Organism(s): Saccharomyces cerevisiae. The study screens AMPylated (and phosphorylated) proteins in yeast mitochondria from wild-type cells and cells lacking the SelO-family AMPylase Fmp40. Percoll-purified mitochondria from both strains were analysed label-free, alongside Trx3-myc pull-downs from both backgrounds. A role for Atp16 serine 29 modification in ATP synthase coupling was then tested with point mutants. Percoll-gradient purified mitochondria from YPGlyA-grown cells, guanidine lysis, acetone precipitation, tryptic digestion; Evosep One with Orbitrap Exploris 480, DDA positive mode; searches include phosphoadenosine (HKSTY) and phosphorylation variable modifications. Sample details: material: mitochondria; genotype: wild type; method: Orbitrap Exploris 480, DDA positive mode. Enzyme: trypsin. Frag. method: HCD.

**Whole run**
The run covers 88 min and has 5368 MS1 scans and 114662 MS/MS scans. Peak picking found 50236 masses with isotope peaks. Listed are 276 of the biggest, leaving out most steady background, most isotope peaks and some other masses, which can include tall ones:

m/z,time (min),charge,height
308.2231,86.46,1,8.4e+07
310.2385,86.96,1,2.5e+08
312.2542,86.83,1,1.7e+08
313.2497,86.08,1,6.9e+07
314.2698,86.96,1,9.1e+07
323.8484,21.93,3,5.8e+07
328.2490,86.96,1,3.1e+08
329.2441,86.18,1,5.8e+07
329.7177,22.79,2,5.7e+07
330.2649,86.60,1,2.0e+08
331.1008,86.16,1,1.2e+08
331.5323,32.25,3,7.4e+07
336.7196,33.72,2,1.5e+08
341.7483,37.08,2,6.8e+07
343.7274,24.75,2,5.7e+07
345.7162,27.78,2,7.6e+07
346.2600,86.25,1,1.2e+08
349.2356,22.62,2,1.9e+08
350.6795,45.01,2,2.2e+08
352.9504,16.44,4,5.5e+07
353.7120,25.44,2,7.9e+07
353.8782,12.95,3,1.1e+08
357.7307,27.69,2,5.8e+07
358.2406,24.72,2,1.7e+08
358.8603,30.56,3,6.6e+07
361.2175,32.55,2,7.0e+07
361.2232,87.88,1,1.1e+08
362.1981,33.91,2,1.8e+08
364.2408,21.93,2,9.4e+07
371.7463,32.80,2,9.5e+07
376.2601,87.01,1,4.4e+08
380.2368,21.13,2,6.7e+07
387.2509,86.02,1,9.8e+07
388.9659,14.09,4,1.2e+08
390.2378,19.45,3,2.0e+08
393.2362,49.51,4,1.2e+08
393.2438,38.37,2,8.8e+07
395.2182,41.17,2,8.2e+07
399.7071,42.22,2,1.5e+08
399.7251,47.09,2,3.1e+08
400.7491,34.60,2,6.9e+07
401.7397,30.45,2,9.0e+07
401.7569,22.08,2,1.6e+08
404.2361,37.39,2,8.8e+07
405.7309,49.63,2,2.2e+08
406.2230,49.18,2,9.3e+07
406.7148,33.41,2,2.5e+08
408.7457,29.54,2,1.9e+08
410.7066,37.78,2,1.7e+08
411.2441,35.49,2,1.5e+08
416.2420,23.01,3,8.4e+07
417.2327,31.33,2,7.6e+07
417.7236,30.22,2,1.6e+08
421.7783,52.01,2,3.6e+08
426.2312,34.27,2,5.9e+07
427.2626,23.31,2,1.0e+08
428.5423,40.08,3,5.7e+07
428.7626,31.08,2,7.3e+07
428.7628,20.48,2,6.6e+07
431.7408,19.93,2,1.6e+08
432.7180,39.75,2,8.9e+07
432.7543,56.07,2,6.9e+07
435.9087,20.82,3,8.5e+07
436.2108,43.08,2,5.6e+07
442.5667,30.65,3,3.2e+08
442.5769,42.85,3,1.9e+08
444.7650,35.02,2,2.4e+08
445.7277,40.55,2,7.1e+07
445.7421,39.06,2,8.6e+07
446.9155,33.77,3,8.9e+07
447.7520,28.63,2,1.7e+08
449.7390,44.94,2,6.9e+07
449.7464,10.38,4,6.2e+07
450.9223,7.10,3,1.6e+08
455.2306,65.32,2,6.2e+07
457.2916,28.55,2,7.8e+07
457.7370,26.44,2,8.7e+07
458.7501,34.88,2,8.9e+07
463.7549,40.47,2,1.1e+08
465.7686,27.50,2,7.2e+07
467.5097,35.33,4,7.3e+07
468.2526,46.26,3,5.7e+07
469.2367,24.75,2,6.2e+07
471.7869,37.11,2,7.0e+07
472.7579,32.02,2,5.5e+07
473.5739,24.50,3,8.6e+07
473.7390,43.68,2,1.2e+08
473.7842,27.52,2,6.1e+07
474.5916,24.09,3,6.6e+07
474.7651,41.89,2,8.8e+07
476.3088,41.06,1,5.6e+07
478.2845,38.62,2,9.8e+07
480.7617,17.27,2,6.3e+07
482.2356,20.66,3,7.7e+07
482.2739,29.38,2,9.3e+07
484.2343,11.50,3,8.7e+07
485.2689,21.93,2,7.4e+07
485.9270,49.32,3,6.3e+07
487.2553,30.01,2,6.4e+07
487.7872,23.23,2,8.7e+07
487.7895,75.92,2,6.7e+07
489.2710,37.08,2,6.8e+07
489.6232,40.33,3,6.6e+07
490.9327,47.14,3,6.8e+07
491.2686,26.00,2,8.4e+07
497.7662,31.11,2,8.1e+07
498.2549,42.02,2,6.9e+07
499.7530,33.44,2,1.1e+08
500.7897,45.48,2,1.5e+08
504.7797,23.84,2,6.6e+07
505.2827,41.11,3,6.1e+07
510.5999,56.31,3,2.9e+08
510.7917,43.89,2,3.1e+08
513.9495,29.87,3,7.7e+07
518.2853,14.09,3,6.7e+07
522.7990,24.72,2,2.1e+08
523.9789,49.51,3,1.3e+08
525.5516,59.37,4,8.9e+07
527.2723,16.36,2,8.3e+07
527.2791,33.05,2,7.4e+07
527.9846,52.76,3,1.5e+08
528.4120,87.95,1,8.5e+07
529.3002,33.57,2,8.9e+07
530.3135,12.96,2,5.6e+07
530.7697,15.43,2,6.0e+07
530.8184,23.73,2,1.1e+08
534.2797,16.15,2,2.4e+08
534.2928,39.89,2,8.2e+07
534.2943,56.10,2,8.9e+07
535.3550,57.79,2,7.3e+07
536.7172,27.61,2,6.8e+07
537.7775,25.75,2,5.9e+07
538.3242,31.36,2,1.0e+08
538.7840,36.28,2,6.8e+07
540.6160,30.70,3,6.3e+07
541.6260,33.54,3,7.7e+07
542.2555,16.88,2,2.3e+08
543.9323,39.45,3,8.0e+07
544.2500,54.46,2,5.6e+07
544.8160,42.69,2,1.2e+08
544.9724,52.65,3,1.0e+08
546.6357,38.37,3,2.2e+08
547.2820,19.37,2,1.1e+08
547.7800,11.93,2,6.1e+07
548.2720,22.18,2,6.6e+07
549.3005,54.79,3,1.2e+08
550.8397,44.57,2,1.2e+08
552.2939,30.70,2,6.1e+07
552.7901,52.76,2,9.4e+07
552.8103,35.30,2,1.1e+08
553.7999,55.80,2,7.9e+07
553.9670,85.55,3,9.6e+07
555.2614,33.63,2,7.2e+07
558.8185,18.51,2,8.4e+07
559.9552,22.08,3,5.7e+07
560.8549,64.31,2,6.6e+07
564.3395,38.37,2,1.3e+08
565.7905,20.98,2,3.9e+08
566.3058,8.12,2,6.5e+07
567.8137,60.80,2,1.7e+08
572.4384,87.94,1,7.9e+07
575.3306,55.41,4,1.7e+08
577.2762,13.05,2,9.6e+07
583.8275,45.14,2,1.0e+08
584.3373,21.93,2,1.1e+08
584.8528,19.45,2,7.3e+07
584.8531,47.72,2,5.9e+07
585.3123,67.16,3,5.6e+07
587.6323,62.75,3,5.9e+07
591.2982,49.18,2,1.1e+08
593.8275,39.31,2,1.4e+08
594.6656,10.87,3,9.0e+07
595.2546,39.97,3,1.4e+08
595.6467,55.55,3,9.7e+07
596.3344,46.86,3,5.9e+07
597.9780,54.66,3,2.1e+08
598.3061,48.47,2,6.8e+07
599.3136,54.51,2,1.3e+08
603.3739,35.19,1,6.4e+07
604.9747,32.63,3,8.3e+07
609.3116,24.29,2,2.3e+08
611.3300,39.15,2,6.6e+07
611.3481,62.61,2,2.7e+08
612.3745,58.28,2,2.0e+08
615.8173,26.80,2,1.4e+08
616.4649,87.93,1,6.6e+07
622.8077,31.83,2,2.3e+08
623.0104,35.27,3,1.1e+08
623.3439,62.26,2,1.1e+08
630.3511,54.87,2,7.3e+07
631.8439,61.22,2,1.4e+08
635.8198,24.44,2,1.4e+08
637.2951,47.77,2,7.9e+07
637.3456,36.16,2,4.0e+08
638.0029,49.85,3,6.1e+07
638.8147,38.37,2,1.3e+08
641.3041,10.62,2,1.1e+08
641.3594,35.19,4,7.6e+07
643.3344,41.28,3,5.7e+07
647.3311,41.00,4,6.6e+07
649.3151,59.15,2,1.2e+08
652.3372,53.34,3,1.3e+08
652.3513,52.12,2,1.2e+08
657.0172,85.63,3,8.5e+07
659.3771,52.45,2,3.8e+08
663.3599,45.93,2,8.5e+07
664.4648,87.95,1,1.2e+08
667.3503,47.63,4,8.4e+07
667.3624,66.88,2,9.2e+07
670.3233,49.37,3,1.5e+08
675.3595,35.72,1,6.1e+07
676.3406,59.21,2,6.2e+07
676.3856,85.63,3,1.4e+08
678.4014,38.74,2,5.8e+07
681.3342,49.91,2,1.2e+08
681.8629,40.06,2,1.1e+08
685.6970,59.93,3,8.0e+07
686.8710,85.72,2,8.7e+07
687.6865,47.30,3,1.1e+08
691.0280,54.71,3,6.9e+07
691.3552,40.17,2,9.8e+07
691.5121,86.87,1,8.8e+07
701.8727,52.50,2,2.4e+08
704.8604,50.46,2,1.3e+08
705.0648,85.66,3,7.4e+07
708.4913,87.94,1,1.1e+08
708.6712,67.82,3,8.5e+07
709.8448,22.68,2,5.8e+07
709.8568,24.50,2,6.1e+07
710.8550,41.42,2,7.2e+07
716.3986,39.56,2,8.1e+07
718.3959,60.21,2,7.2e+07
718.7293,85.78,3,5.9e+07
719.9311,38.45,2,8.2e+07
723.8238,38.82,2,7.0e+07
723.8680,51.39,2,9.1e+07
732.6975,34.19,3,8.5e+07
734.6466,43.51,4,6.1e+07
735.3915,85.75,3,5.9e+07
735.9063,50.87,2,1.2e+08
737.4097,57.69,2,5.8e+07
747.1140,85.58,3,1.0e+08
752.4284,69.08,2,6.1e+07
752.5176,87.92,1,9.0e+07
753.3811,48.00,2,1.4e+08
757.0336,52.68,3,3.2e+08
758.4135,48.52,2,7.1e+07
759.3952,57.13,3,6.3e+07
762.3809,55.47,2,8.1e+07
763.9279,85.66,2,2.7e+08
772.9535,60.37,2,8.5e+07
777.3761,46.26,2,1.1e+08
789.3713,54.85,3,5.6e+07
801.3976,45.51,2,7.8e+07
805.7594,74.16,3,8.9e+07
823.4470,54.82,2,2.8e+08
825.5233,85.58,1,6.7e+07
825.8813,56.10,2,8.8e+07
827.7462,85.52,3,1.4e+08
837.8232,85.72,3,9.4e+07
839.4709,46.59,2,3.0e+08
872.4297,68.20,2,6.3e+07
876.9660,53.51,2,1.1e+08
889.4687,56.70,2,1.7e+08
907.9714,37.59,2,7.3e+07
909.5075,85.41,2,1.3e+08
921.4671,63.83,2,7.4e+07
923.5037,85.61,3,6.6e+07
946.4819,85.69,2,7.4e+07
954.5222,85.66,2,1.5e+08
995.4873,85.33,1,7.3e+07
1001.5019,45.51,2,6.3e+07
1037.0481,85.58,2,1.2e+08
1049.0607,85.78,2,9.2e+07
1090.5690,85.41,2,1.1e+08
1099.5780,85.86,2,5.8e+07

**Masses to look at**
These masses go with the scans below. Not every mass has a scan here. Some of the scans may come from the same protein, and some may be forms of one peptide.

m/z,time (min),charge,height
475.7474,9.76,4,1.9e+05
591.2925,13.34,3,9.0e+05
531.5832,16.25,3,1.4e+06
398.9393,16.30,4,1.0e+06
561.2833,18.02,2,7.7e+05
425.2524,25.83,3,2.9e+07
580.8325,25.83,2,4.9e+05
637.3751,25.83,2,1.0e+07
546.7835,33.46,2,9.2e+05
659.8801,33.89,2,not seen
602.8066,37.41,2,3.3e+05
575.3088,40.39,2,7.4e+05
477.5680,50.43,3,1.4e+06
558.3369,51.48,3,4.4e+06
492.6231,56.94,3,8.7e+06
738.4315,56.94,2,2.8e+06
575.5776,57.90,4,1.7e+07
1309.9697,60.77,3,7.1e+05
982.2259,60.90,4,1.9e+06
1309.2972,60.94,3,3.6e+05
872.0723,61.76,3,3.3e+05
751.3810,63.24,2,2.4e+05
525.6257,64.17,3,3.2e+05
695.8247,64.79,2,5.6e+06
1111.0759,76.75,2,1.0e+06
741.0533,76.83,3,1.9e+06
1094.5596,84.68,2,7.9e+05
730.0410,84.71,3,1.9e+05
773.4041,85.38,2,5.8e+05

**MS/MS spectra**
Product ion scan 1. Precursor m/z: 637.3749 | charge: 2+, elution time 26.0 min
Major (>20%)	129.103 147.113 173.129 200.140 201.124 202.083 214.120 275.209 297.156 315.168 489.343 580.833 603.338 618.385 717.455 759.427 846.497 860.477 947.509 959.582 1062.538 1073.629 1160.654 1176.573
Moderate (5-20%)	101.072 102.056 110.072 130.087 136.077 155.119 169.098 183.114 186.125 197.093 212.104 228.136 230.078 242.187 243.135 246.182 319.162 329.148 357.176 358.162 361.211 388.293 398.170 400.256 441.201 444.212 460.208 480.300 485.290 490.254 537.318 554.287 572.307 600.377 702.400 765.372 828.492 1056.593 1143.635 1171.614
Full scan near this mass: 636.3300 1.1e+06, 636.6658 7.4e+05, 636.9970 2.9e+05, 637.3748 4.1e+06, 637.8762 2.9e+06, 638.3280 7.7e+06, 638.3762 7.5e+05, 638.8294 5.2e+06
Matched peaks: 147.11 y1 +K; 275.21 y2 +K; 388.29 y3 +L; 489.34 y4 +T; 618.39 y5 +E; 717.46 y6 +V; 846.50 y7 +E; 959.58 y8 +L; 1073.63 y9 +N; 537.32 y9++; 1160.65 y10 +S; 580.83 y10++; 201.12 b2 +LS; 315.17 b3 +N; 129.10 y1-H2O; 130.09 y1-NH3; 600.38 y5-H2O; 828.49 y7-H2O; 1056.59 y9-NH3; 1143.64 y10-NH3; 183.11 b2-H2O; 297.16 b3-H2O; 173.13 a2; 200.14 int(NL-CO); 202.08 int(SN); 228.14 int(NL); 242.19 int(LK); 243.14 int(LE); 357.18 int(NLE); 358.16 int(EVE); 444.21 int(SNLE); 102.06 immonium E
Assignment: LSNLEVETLKK
Est. probability: 99%
Lower-ranked matches: none
From: MICOS complex subunit MIC19 (MIC19, P43594)
Further peaks fit a co-eluting peptide: VNDSTGVIEDVK (2+, m/z 638.33): 214.12 b2; 246.18 y2; 329.15 b3; 361.21 y3; 490.25 y4; 603.34 y5; 759.43 y7; 860.48 y8; 947.51 y9; 1062.54 y10; 1176.57 y11

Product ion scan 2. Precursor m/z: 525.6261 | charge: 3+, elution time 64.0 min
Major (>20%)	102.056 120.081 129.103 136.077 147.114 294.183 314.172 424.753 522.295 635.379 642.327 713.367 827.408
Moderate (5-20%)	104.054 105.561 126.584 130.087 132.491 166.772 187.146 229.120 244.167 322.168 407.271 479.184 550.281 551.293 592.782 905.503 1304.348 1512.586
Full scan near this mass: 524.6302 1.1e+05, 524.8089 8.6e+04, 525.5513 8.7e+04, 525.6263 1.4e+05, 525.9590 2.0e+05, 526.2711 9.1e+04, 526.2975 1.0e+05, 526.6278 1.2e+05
Matched peaks: 147.11 y1 +K; 294.18 y2 +F; 407.27 y3 +L; 522.30 y4 +D; 635.38 y5 +I; 642.33 b5; 713.37 b6 +A; 827.41 b7 +N; 129.10 y1-H2O; 130.09 y1-NH3; 229.12 int(ID); 102.06 immonium E; 120.08 immonium F
Assignment: IRNEEANIIDLFK
Est. probability: 99%
Lower-ranked matches: none
From: DNA mismatch repair protein MSH1, mitochondrial (MSH1, P25846)

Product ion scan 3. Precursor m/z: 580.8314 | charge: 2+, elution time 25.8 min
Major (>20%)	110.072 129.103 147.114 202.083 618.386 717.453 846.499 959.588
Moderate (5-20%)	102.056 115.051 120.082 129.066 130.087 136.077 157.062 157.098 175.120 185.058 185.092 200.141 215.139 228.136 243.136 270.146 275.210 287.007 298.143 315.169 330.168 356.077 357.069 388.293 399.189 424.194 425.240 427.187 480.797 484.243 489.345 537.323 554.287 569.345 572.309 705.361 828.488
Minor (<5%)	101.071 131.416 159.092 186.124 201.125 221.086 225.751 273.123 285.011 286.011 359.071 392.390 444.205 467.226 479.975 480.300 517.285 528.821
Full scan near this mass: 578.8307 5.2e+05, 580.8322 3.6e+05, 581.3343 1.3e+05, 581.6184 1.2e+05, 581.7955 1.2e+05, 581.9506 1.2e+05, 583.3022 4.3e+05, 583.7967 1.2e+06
Relative to scan 1, the neutral mass is about 113.09 Da lighter. The two peak together, so the shorter may have broken off the longer in the ion source. The peaks in common include scan 1's y2, y3, y4, y5, y6, y7, y8 and y9++. Shifted by that mass: scan 1's b3 to 202.08 (b2 here).
Matched peaks: 147.11 y1 +K; 275.21 y2 +K; 388.29 y3 +L; 489.35 y4 +T; 618.39 y5 +E; 717.45 y6 +V; 846.50 y7 +E; 959.59 y8 +L; 480.30 y8++; 537.32 y9++ +N; 202.08 b2 +SN; 315.17 b3 +L; 444.21 b4 +E; 129.10 y1-H2O; 130.09 y1-NH3; 828.49 y7-H2O; 185.06 b2-NH3; 298.14 b3-NH3; 427.19 b4-NH3; 572.31 precursor-NH3++; 200.14 int(NL-CO); 215.14 int(TL); 228.14 int(NL); 243.14 int(LE); 330.17 int(VET); 102.06 immonium E
Assignment: SNLEVETLKK
Est. probability: 99%
Lower-ranked matches: none
From: MICOS complex subunit MIC19 (MIC19, P43594)

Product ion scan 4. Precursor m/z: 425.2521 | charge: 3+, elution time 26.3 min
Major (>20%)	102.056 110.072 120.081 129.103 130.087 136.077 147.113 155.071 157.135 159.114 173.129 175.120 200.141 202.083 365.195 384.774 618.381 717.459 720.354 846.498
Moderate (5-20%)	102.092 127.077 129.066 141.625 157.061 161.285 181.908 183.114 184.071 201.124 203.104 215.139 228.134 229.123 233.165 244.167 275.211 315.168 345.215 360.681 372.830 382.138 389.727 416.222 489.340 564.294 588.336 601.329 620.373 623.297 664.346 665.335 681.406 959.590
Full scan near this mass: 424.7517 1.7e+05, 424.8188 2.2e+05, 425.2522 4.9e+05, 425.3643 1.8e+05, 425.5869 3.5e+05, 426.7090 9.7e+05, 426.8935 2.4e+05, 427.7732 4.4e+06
The same neutral mass as scan 1, in a different charge state and at about the same time. Shared peaks include scan 1's b3, y1, y2, y4, y5, y6, y7 and y8.
Matched peaks: 147.11 y1 +K; 275.21 y2 +K; 489.34 y4 +TL; 618.38 y5 +E; 717.46 y6 +V; 846.50 y7 +E; 959.59 y8 +L; 201.12 b2 +LS; 315.17 b3 +N; 129.10 y1-H2O; 130.09 y1-NH3; 183.11 b2-H2O; 173.13 a2; 102.06 immonium E
Assignment: LSNLEVETLKK
Est. probability: 99%
Lower-ranked matches: none
From: MICOS complex subunit MIC19 (MIC19, P43594)

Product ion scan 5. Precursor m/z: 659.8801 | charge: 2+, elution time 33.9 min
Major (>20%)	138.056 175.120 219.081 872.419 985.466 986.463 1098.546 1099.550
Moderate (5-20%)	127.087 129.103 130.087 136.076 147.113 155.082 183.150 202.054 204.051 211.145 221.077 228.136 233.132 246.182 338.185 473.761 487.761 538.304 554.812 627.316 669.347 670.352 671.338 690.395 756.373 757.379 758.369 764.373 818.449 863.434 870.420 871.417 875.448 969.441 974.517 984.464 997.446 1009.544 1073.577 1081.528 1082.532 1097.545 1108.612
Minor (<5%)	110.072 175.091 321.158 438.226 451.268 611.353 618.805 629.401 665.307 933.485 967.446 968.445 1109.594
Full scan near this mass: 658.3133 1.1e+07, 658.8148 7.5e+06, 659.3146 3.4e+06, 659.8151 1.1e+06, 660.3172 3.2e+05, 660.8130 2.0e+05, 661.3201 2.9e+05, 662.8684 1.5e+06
Matched peaks: 147.11 y1 +K; 246.18 y2 +V; 629.40 y7; 1009.54 y11; 1108.61 y12 +V; 554.81 y12++; 611.35 y13++ +L; 211.15 b2 +PL; 875.45 b10; 438.23 b10++; 974.52 b11 +V; 487.76 b11++; 1073.58 b12 +V; 129.10 y1-H2O; 130.09 y1-NH3; 183.15 a2; 110.07 immonium H
Assignment: PLVGGHEGAGVVVK
Est. probability: 99%
Lower-ranked matches: none
From: Alcohol dehydrogenase 3, mitochondrial (ADH3, P07246)

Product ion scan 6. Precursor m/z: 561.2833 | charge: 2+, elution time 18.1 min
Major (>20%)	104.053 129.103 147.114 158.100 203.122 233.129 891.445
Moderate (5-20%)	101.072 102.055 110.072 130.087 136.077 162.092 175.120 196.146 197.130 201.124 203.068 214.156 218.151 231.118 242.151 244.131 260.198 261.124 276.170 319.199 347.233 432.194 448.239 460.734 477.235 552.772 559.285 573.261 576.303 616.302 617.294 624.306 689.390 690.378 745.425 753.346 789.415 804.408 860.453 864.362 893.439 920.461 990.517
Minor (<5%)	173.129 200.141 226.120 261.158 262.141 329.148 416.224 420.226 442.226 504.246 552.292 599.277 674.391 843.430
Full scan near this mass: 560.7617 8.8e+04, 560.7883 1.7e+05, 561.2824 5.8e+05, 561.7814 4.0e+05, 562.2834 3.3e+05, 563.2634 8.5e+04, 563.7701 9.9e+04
Matched peaks: 147.11 y1 +K; 319.20 y3 +AT; 448.24 y4 +E; 576.30 y5 +Q; 689.39 y6 +I; 804.41 y7 +D; 891.45 y8 +S; 990.52 y9 +V; 231.12 b2 +MV; 129.10 y1-H2O; 130.09 y1-NH3; 203.12 a2; 552.77 precursor-NH3++; 203.07 int(SD); 214.16 int(IQ-CO); 242.15 int(IQ); 329.15 int(QEA); 101.07 immonium Q; 102.06 immonium E; 104.05 immonium M
Assignment: MVSDIQEATK
Est. probability: 98%
Lower-ranked matches: none
From: Alcohol dehydrogenase 3, mitochondrial (ADH3, P07246)

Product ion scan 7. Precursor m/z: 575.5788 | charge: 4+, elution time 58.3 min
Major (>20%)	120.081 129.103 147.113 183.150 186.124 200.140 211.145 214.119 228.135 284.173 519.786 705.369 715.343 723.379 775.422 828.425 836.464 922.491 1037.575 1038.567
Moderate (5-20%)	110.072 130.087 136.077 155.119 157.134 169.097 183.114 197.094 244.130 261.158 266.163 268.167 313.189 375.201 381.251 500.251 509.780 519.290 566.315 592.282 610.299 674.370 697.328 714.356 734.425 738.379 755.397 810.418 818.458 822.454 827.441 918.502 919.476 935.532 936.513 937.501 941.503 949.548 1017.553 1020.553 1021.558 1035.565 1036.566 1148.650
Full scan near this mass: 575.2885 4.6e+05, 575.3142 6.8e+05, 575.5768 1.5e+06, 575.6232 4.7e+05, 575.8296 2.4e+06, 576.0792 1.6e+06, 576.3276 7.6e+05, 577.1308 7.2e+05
Matched peaks: none made
Assignment: not identified

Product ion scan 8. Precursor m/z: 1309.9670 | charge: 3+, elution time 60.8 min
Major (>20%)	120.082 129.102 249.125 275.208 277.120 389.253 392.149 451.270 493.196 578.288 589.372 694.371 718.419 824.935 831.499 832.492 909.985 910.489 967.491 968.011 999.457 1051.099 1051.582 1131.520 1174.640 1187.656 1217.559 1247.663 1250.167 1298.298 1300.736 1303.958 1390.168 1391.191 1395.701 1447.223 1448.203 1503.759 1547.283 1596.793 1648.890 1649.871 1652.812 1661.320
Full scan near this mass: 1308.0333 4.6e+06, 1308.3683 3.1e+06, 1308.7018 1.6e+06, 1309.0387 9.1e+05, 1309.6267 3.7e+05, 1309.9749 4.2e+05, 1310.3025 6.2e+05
Matched peaks: 275.21 y2 +KK; 389.25 y3 +N; 589.37 y5 +SL; 718.42 y6 +E; 831.50 y7 +I; 1187.66 y10 +NNQ; 1300.74 y11 +L; 694.37 y12++ +S; 1648.89 y15 +SSS; 824.94 y15++; 909.99 y17++ +GI; 967.49 y18++ +D; 1390.17 y26++; 1661.32 y31++; 277.12 b2 +FE; 392.15 b3 +D; 493.20 b4 +T; 129.10 y1-H2O; 1652.81 y31-NH3++; 1131.52 b10-NH3; 1217.56 b11-H2O; 249.13 a2; 1303.96 precursor-NH3+++; 120.08 immonium F; 910.49 y17++ isotope
Assignment: FEDTLNN(+0.98)SLLSDDDKDAVDGISSSSLNNQIESLNKK at M+1
Est. probability: 55%
Lower-ranked matches: FEDTLN(+0.98)NSLLSDDDKDAVDGISSSSLNNQIESLNKK at M+1 (35%)
From: MICOS complex subunit MIC19 (MIC19, P43594)

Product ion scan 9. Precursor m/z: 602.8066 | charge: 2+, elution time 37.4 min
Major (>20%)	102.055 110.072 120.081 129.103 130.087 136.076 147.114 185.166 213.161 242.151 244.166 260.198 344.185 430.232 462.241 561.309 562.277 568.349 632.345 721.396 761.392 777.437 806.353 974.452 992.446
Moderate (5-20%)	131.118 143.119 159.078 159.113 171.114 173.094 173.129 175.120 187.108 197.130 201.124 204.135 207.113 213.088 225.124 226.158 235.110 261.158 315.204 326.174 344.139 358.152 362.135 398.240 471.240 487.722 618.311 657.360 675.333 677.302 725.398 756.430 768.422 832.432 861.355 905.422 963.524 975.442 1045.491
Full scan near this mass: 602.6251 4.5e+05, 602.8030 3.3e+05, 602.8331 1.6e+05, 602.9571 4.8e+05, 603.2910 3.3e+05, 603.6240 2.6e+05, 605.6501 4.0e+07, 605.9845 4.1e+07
Matched peaks: 175.12 y1 +R; 562.28 y4 +SWN; 677.30 y5 +N(+0.98); 806.35 y6 +E; 905.42 y7 +V; 992.45 y8 +S; 213.16 b2 +LV; 974.45 y8-H2O; 487.72 y8-H2O++; 185.17 a2; 102.06 immonium E
Assignment: LVSVEN(+0.98)SWNR
Est. probability: 95%
Lower-ranked matches: none
From: Small ribosomal subunit protein mS45 (MRPS35, P53292)

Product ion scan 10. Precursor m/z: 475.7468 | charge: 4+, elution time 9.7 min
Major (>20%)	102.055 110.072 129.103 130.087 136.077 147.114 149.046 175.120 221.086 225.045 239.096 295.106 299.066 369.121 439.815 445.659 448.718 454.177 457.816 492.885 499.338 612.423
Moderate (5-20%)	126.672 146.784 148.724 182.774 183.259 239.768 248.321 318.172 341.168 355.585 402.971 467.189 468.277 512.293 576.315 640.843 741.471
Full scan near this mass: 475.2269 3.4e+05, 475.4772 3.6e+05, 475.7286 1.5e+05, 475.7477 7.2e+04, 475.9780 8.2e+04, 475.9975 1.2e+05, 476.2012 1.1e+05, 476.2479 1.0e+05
Matched peaks: 175.12 y1 +R; 499.34 y4 +PVK; 612.42 y5 +I; 741.47 y6 +E; 468.28 y8++ +GH; 576.32 y10++ +ES; 640.84 y11++ +E; 102.06 immonium E; 110.07 immonium H
Assignment: KFSQEEESGHEIPVKR
Est. probability: 90%
Lower-ranked matches: none
From: Inner membrane assembly complex subunit 17 (INA17, Q02888)

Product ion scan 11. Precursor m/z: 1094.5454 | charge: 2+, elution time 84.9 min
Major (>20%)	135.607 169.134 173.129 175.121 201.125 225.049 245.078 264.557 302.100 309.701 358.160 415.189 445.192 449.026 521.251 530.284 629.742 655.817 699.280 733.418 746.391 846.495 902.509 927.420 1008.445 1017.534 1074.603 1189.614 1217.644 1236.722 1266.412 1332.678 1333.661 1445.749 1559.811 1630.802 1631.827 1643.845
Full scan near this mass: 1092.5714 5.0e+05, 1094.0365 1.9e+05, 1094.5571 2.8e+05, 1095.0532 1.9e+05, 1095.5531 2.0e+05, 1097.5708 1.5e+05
Matched peaks: 175.12 y1 +R; 746.39 y6; 902.51 y8 +GV; 1017.53 y9 +D; 1217.64 y11 +SL; 1332.68 y12 +D; 1445.75 y13 +L; 1559.81 y14 +N; 1630.80 y15 +A; 201.13 b2 +SL; 445.19 b4 +ED; 173.13 a2
Assignment: SLEDLANLDSLDGVDTELIR
Est. probability: 90%
Lower-ranked matches: none
From: Inner membrane assembly complex subunit 17 (INA17, Q02888)
Further peaks fit a co-eluting peptide: DADIEPEDIDEVILVGGMTR (2+, m/z 1094.03): 302.10 b3; 521.25 y5; 846.50 y8; 1074.60 y10; 1643.85 y15

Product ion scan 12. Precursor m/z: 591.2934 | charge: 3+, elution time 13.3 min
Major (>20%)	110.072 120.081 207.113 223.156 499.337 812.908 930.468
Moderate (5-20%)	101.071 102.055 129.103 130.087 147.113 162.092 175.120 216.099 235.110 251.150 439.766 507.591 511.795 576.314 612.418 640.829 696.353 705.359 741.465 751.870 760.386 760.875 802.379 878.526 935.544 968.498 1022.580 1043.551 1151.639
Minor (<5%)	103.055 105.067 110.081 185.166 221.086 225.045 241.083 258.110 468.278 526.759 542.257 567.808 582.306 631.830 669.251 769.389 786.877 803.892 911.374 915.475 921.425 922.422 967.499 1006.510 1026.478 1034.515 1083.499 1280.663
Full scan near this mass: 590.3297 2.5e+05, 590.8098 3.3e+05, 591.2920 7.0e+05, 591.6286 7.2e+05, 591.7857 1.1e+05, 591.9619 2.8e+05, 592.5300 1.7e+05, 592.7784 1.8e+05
Relative to scan 10, this peptide measures about 128.10 Da lighter. Recurring here: scan 10's y1, y4, y5, y6, y8++, y10++ and y11++.
Matched peaks: 175.12 y1 +R; 499.34 y4 +PVK; 612.42 y5 +I; 741.47 y6 +E; 878.53 y7 +H; 439.77 y7++; 935.54 y8 +G; 468.28 y8++; 1022.58 y9 +S; 511.80 y9++; 576.31 y10++ +E; 1280.66 y11 +E; 640.83 y11++; 705.36 y12++ +E; 769.39 y13++ +Q; 812.91 y14++ +S; 235.11 b2 +FS; 567.81 y10-NH3++; 631.83 y11-H2O++; 696.35 y12-H2O++; 760.39 y13-H2O++; 760.88 y13-NH3++; 803.89 y14-H2O++; 207.11 a2; 216.10 int(SQ); 258.11 int(QE); 101.07 immonium Q; 102.06 immonium E; 110.07 immonium H; 120.08 immonium F
Assignment: FSQEEESGHEIPVKR
Est. probability: 99%
Lower-ranked matches: none
From: Inner membrane assembly complex subunit 17 (INA17, Q02888)

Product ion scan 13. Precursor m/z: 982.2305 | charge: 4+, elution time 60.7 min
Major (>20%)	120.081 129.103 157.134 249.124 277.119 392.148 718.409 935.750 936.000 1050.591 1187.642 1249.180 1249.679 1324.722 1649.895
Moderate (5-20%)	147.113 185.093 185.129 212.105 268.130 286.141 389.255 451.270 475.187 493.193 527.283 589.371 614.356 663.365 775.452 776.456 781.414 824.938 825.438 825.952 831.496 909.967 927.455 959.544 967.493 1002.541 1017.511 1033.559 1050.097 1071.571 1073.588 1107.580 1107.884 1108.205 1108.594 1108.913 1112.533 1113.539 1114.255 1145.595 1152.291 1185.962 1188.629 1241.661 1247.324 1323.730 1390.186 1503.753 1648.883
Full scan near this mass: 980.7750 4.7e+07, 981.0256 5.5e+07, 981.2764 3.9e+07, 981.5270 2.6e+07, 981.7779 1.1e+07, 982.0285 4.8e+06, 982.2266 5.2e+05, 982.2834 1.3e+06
Matched peaks: 147.11 y1 +K; 389.26 y3 +NK; 589.37 y5 +SL; 718.41 y6 +E; 831.50 y7 +I; 959.54 y8 +Q; 1073.59 y9 +N; 1187.64 y10 +N; 781.41 y14++; 824.94 y15++ +S; 909.97 y17++ +GI; 967.49 y18++ +D; 1390.19 y26++; 277.12 b2 +FE; 392.15 b3 +D; 493.19 b4 +T; 129.10 y1-H2O; 475.19 b4-H2O; 249.12 a2; 286.14 int(DAV); 120.08 immonium F; 825.44 y15++ isotope
Assignment: FEDTLNNSLLSDDDKDAVDGISSSSLNNQIESLNKK
Est. probability: 90%
Lower-ranked matches: none
From: MICOS complex subunit MIC19 (MIC19, P43594)

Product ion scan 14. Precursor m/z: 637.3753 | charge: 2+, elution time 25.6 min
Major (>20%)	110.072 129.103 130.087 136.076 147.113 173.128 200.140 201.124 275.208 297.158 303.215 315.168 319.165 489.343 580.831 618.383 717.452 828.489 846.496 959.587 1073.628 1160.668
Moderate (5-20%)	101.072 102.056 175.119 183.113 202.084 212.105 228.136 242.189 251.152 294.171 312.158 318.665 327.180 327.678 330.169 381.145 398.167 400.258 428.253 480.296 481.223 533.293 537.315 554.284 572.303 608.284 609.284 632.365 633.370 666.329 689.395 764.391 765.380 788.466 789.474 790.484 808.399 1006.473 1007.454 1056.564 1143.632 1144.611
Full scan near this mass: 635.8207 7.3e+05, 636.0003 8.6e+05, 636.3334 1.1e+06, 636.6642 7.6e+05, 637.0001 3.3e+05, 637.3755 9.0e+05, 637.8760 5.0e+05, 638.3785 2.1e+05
The same precursor as scan 1 and at about the same time. Recurring here: that scan's y5, y6, y7, y8, y9, y9++, y10 and y10++.
Matched peaks: 147.11 y1 +K; 275.21 y2 +K; 489.34 y4 +TL; 618.38 y5 +E; 717.45 y6 +V; 846.50 y7 +E; 959.59 y8 +L; 480.30 y8++; 1073.63 y9 +N; 537.32 y9++; 1160.67 y10 +S; 580.83 y10++; 201.12 b2 +LS; 315.17 b3 +N; 428.25 b4 +L; 129.10 y1-H2O; 130.09 y1-NH3; 828.49 y7-H2O; 1143.63 y10-NH3; 183.11 b2-H2O; 297.16 b3-H2O; 173.13 a2; 400.26 a4; 200.14 int(NL-CO); 202.08 int(SN); 228.14 int(NL); 242.19 int(LK); 312.16 int(VET-H2O); 330.17 int(VET); 102.06 immonium E
Assignment: LSNLEVETLKK
Est. probability: 99%
Lower-ranked matches: none
From: MICOS complex subunit MIC19 (MIC19, P43594)

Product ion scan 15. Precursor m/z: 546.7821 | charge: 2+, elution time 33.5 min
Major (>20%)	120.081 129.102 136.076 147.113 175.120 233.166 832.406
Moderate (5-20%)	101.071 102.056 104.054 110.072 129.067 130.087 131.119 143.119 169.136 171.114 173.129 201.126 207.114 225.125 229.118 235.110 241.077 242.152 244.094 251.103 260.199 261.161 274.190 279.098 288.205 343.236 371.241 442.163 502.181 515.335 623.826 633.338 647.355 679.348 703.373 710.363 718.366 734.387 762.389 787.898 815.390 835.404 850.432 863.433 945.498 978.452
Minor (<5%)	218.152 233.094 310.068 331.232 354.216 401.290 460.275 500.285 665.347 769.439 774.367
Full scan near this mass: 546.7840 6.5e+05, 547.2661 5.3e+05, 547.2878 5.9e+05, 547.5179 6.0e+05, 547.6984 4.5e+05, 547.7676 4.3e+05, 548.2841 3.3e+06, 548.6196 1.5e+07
Matched peaks: 147.11 y1 +K; 218.15 y2 +A; 331.23 y3 +L; 460.28 y4 +E; 718.37 y6 +EE; 832.41 y7 +N; 945.50 y8 +L; 261.16 b2 +FL; 129.10 y1-H2O; 130.09 y1-NH3; 201.13 y2-NH3; 815.39 y7-NH3; 233.17 a2; 502.18 int(NEEE); 102.06 immonium E; 120.08 immonium F
Assignment: FLNEEELAK
Est. probability: 90%
Lower-ranked matches: none
From: DNA mismatch repair protein MSH1, mitochondrial (MSH1, P25846)
Further peaks fit a co-eluting peptide: LDESFEPVR (2+, m/z 546.27): 175.12 y1; 229.12 b2; 274.19 y2; 371.24 y3; 500.29 y4; 647.36 y5; 734.39 y6; 863.43 y7; 978.45 y8

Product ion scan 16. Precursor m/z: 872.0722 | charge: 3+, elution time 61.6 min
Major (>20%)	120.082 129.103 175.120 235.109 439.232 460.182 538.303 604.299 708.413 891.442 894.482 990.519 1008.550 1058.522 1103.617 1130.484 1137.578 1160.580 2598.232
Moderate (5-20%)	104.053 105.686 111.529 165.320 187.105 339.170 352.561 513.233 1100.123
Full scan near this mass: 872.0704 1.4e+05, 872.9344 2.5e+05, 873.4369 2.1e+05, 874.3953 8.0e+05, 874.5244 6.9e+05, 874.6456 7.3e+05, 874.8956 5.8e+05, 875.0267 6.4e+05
Matched peaks: none made
Assignment: unidentified

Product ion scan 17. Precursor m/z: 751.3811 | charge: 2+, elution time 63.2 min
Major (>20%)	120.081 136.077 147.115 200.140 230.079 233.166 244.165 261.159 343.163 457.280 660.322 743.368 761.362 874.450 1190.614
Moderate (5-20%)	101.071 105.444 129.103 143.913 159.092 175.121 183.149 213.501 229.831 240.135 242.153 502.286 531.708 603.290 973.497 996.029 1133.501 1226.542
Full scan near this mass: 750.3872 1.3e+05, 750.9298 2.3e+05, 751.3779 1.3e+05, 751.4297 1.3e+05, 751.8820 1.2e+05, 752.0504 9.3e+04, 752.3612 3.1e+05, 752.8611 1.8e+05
Matched peaks: 147.12 y1 +K; 261.16 y3 +GG; 603.29 y6 +PNM; 660.32 y7 +G; 761.36 y8 +T; 874.45 y9 +I; 973.50 y10 +V; 230.08 b2 +DN; 343.16 b3 +L; 129.10 y1-H2O; 743.37 y8-H2O; 159.09 immonium W
Assignment: DNLWVITGPNMGGK
Est. probability: 99%
Lower-ranked matches: none
From: DNA mismatch repair protein MSH1, mitochondrial (MSH1, P25846)

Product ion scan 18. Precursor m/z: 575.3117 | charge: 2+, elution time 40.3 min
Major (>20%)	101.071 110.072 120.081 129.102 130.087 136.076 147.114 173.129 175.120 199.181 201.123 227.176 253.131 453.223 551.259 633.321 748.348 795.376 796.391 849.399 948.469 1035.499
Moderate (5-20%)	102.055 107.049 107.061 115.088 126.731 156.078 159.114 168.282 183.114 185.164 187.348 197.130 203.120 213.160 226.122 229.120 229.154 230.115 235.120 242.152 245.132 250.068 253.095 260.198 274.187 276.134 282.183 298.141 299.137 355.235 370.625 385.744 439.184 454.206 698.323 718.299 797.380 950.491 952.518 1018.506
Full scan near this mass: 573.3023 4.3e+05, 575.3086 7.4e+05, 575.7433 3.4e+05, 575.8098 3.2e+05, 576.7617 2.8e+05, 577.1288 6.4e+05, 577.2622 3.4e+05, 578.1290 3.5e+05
Matched peaks: 156.08 y1 +H; 253.13 y2 +P; 454.21 y4 +SN; 551.26 y5 +P; 276.13 y5++; 698.32 y6 +F; 795.38 y7 +P; 227.18 b2 +LL; 355.24 b3 +Q; 235.12 y2-H2O; 453.22 y8-H2O++; 1018.51 y9-H2O; 199.18 a2; 299.14 int(PSN); 101.07 immonium Q; 110.07 immonium H; 120.08 immonium F
Assignment: LLQPFPSNPH
Est. probability: 99%
Lower-ranked matches: none
From: Small ribosomal subunit protein mS45 (MRPS35, P53292)

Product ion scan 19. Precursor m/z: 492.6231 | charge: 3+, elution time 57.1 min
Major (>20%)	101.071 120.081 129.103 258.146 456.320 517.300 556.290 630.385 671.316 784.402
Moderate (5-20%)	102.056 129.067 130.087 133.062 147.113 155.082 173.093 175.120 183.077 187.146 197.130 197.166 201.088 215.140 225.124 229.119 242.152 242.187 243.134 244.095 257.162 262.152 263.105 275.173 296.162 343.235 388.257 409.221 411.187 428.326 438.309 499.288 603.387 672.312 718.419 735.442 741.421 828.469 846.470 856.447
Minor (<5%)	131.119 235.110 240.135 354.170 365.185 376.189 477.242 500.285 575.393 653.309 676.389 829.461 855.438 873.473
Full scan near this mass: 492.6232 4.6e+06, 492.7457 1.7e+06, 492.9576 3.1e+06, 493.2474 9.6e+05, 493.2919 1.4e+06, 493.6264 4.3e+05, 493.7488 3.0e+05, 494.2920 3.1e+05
Matched peaks: 147.11 y1 +K; 275.17 y2 +Q; 388.26 y3 +L; 517.30 y4 +E; 630.39 y5 +L; 873.47 y7 +DQ; 242.19 b2 +KL; 343.24 b3 +T; 456.32 b4 +L; 603.39 b5 +F; 718.42 b6 +D; 846.47 b7 +Q; 129.10 y1-H2O; 130.09 y1-NH3; 257.16 y2-H2O; 258.15 y2-NH3; 499.29 y4-H2O; 741.42 y6-NH3; 856.45 y7-NH3; 438.31 b4-H2O; 828.47 b7-H2O; 428.33 a4; 575.39 a5; 187.15 int(LT-CO); 197.13 int(LT-H2O); 215.14 int(LT); 225.12 int(LE-H2O); 235.11 int(FD-CO); 242.15 int(QL); 243.13 int(LE); 244.10 int(DQ); 263.11 int(FD); 376.19 int(LFD); 101.07 immonium Q; 102.06 immonium E; 120.08 immonium F
Assignment: KLTLFDQLELQK
Est. probability: 99%
Lower-ranked matches: none
From: MICOS complex subunit MIC19 (MIC19, P43594)

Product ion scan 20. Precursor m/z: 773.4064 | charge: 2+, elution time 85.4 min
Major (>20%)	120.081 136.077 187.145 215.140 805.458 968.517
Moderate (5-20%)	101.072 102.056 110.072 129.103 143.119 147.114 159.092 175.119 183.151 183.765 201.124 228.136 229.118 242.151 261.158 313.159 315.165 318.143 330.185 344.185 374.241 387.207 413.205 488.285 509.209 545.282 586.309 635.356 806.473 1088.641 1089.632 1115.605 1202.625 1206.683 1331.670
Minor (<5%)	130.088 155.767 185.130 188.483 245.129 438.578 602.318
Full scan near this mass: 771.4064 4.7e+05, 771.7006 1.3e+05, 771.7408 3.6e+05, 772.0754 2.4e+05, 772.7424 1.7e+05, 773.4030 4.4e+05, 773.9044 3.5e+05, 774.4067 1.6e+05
Matched peaks: 147.11 y1 +K; 261.16 y3 +GG; 374.24 y4 +L; 488.29 y5 +N; 635.36 y6 +F; 805.46 y8 +GL; 968.52 y9 +Y; 1115.61 y10 +F; 1202.63 y11 +S; 1331.67 y12 +E; 215.14 b2 +TI; 344.19 b3 +E; 129.10 y1-H2O; 130.09 y1-NH3; 413.21 b4-H2O; 187.15 a2; 228.14 int(NL); 102.06 immonium E; 120.08 immonium F; 136.08 immonium Y
Assignment: TIESFYGLFNLGGK
Est. probability: 99%
Lower-ranked matches: none
From: DNA mismatch repair protein MSH1, mitochondrial (MSH1, P25846)

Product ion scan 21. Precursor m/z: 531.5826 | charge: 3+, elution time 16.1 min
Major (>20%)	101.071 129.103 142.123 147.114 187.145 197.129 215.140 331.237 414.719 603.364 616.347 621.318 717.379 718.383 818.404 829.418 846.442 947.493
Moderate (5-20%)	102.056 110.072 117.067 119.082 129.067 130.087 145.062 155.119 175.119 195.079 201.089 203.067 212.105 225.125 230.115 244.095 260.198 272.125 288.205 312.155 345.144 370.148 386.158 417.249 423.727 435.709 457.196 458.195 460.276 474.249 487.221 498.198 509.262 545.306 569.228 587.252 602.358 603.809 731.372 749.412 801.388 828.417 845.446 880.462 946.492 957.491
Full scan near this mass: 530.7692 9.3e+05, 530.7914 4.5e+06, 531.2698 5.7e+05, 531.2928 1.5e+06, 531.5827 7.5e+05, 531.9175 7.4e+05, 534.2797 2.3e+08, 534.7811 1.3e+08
Matched peaks: 175.12 y1 +R; 621.32 y4 +PWY; 749.41 y5 +K; 880.46 y6 +M; 509.26 y7++ +H; 145.06 b2 +GS; 117.07 a2; 102.06 immonium E; 110.07 immonium H
Assignment: GSNESTHMKPWYR
Est. probability: 90%
Lower-ranked matches: none
From: Inner membrane assembly complex subunit 17 (INA17, Q02888)
Further peaks fit a co-eluting peptide: ITQDAAEAIK (2+, m/z 530.29): 147.11 y1; 215.14 b2; 260.20 y2; 331.24 y3; 460.28 y4; 602.36 y6; 717.38 y7; 845.45 y8; 946.49 y9

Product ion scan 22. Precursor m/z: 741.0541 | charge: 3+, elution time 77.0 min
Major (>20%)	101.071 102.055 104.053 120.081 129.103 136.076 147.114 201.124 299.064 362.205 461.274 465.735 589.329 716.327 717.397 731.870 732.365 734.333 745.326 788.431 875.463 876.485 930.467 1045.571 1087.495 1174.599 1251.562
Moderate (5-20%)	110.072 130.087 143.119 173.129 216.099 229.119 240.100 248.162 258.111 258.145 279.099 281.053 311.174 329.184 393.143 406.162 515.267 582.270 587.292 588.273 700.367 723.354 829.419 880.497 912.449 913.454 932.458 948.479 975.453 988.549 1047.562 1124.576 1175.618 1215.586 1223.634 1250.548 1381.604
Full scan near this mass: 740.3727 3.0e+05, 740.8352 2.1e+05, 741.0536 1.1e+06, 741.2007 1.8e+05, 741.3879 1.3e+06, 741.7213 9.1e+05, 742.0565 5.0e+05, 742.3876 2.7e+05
Matched peaks: 147.11 y1 +K; 362.21 y3 +SQ; 461.27 y4 +V; 589.33 y5 +Q; 717.40 y6 +Q; 788.43 y7 +A; 875.46 y8 +S; 988.55 y9 +L; 1045.57 y10 +G; 216.10 b2 +QS; 329.18 b3 +I; 734.33 b6 +FEE; 948.48 b8 +IT; 129.10 y1-H2O; 130.09 y1-NH3; 258.15 y2-NH3; 700.37 y6-NH3; 311.17 b3-H2O; 587.29 b5-H2O; 588.27 b5-NH3; 716.33 b6-H2O; 829.42 b7-H2O; 930.47 b8-H2O; 1215.59 b11-H2O; 101.07 a1; 173.13 int(SI-CO); 201.12 int(SI); 229.12 int(VE); 406.16 int(FEE); 102.06 immonium E; 120.08 immonium F
Assignment: QSIFEEITVEGLSAQQVSQK
Est. probability: 99%
Lower-ranked matches: none
From: Small ribosomal subunit protein mS45 (MRPS35, P53292)

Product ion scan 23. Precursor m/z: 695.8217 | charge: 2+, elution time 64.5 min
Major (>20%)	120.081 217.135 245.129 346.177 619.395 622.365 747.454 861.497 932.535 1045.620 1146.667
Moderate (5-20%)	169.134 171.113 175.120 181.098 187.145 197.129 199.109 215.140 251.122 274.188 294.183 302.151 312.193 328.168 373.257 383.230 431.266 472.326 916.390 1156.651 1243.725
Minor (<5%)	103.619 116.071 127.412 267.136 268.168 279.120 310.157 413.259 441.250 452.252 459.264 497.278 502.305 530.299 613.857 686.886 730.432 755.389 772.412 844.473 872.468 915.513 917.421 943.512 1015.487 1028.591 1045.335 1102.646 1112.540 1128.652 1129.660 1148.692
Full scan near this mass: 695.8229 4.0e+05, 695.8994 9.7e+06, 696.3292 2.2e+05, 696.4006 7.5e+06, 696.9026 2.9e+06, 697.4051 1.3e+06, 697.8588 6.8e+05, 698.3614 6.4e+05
Matched peaks: 294.18 y2 +FK; 452.25 y4 +AS; 916.39 y8; 1015.49 y9 +V; 1112.54 y10 +P; 279.12 b2 +MF; 251.12 a2; 120.08 immonium F
Assignment: MFPVFDSDASFK
Est. probability: 90%
Lower-ranked matches: none
From: Small ribosomal subunit protein mS45 (MRPS35, P53292)

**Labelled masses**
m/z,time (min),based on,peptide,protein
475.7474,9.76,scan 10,KFSQEEESGHEIPVKR,INA17
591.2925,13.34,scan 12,FSQEEESGHEIPVKR,INA17
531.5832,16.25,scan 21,GSNESTHMKPWYR,INA17
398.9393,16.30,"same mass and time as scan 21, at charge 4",GSNESTHMKPWYR,INA17
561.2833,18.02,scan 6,MVSDIQEATK,ADH3
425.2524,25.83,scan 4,LSNLEVETLKK,MIC19
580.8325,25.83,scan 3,SNLEVETLKK,MIC19
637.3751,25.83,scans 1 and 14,LSNLEVETLKK,MIC19
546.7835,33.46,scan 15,FLNEEELAK,MSH1
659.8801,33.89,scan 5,PLVGGHEGAGVVVK,ADH3
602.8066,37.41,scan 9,LVSVEN(+0.98)SWNR,MRPS35
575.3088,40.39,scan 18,LLQPFPSNPH,MRPS35
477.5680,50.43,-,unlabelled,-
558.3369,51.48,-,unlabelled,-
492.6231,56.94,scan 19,KLTLFDQLELQK,MIC19
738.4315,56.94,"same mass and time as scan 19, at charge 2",KLTLFDQLELQK,MIC19
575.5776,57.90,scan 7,unlabelled,-
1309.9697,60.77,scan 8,FEDTLNN(+0.98)SLLSDDDKDAVDGISSSSLNNQIESLNKK at M+1 (uncertain),MIC19
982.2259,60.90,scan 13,FEDTLNNSLLSDDDKDAVDGISSSSLNNQIESLNKK,MIC19
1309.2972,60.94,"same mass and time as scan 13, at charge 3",FEDTLNNSLLSDDDKDAVDGISSSSLNNQIESLNKK,MIC19
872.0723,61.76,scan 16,unlabelled,-
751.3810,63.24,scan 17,DNLWVITGPNMGGK,MSH1
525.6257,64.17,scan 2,IRNEEANIIDLFK,MSH1
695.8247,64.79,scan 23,MFPVFDSDASFK,MRPS35
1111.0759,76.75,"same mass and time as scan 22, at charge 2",QSIFEEITVEGLSAQQVSQK,MRPS35
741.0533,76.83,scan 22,QSIFEEITVEGLSAQQVSQK,MRPS35
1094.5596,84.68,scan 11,SLEDLANLDSLDGVDTELIR,INA17
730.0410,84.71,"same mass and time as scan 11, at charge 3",SLEDLANLDSLDGVDTELIR,INA17
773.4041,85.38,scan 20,TIESFYGLFNLGGK,MSH1

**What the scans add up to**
- Scans 1, 3, 4, 8, 13, 14 and 19: 4 peptides of MICOS complex subunit MIC19 (MIC19, P43594). These scans cover residues 60-117 of its 170 residues.
- Scans 2, 15, 17 and 20: 4 peptides of DNA mismatch repair protein MSH1, mitochondrial (MSH1, P25846). These scans cover residues 298-311, 517-525, 674-686 and 764-777 of its 959 residues.
- Scans 5 and 6: 2 peptides of Alcohol dehydrogenase 3, mitochondrial (ADH3, P07246). These scans cover residues 89-102 and 255-264 of its 375 residues.
- Scans 9, 18, 22 and 23: 4 peptides of Small ribosomal subunit protein mS45 (MRPS35, P53292). These scans cover residues 133-142, 155-174, 188-197 and 215-226 of its 345 residues.
- Scans 10, 11, 12 and 21: 4 peptides of Inner membrane assembly complex subunit 17 (INA17, Q02888). These scans cover residues 48-67, 88-103 and 166-178 of its 182 residues.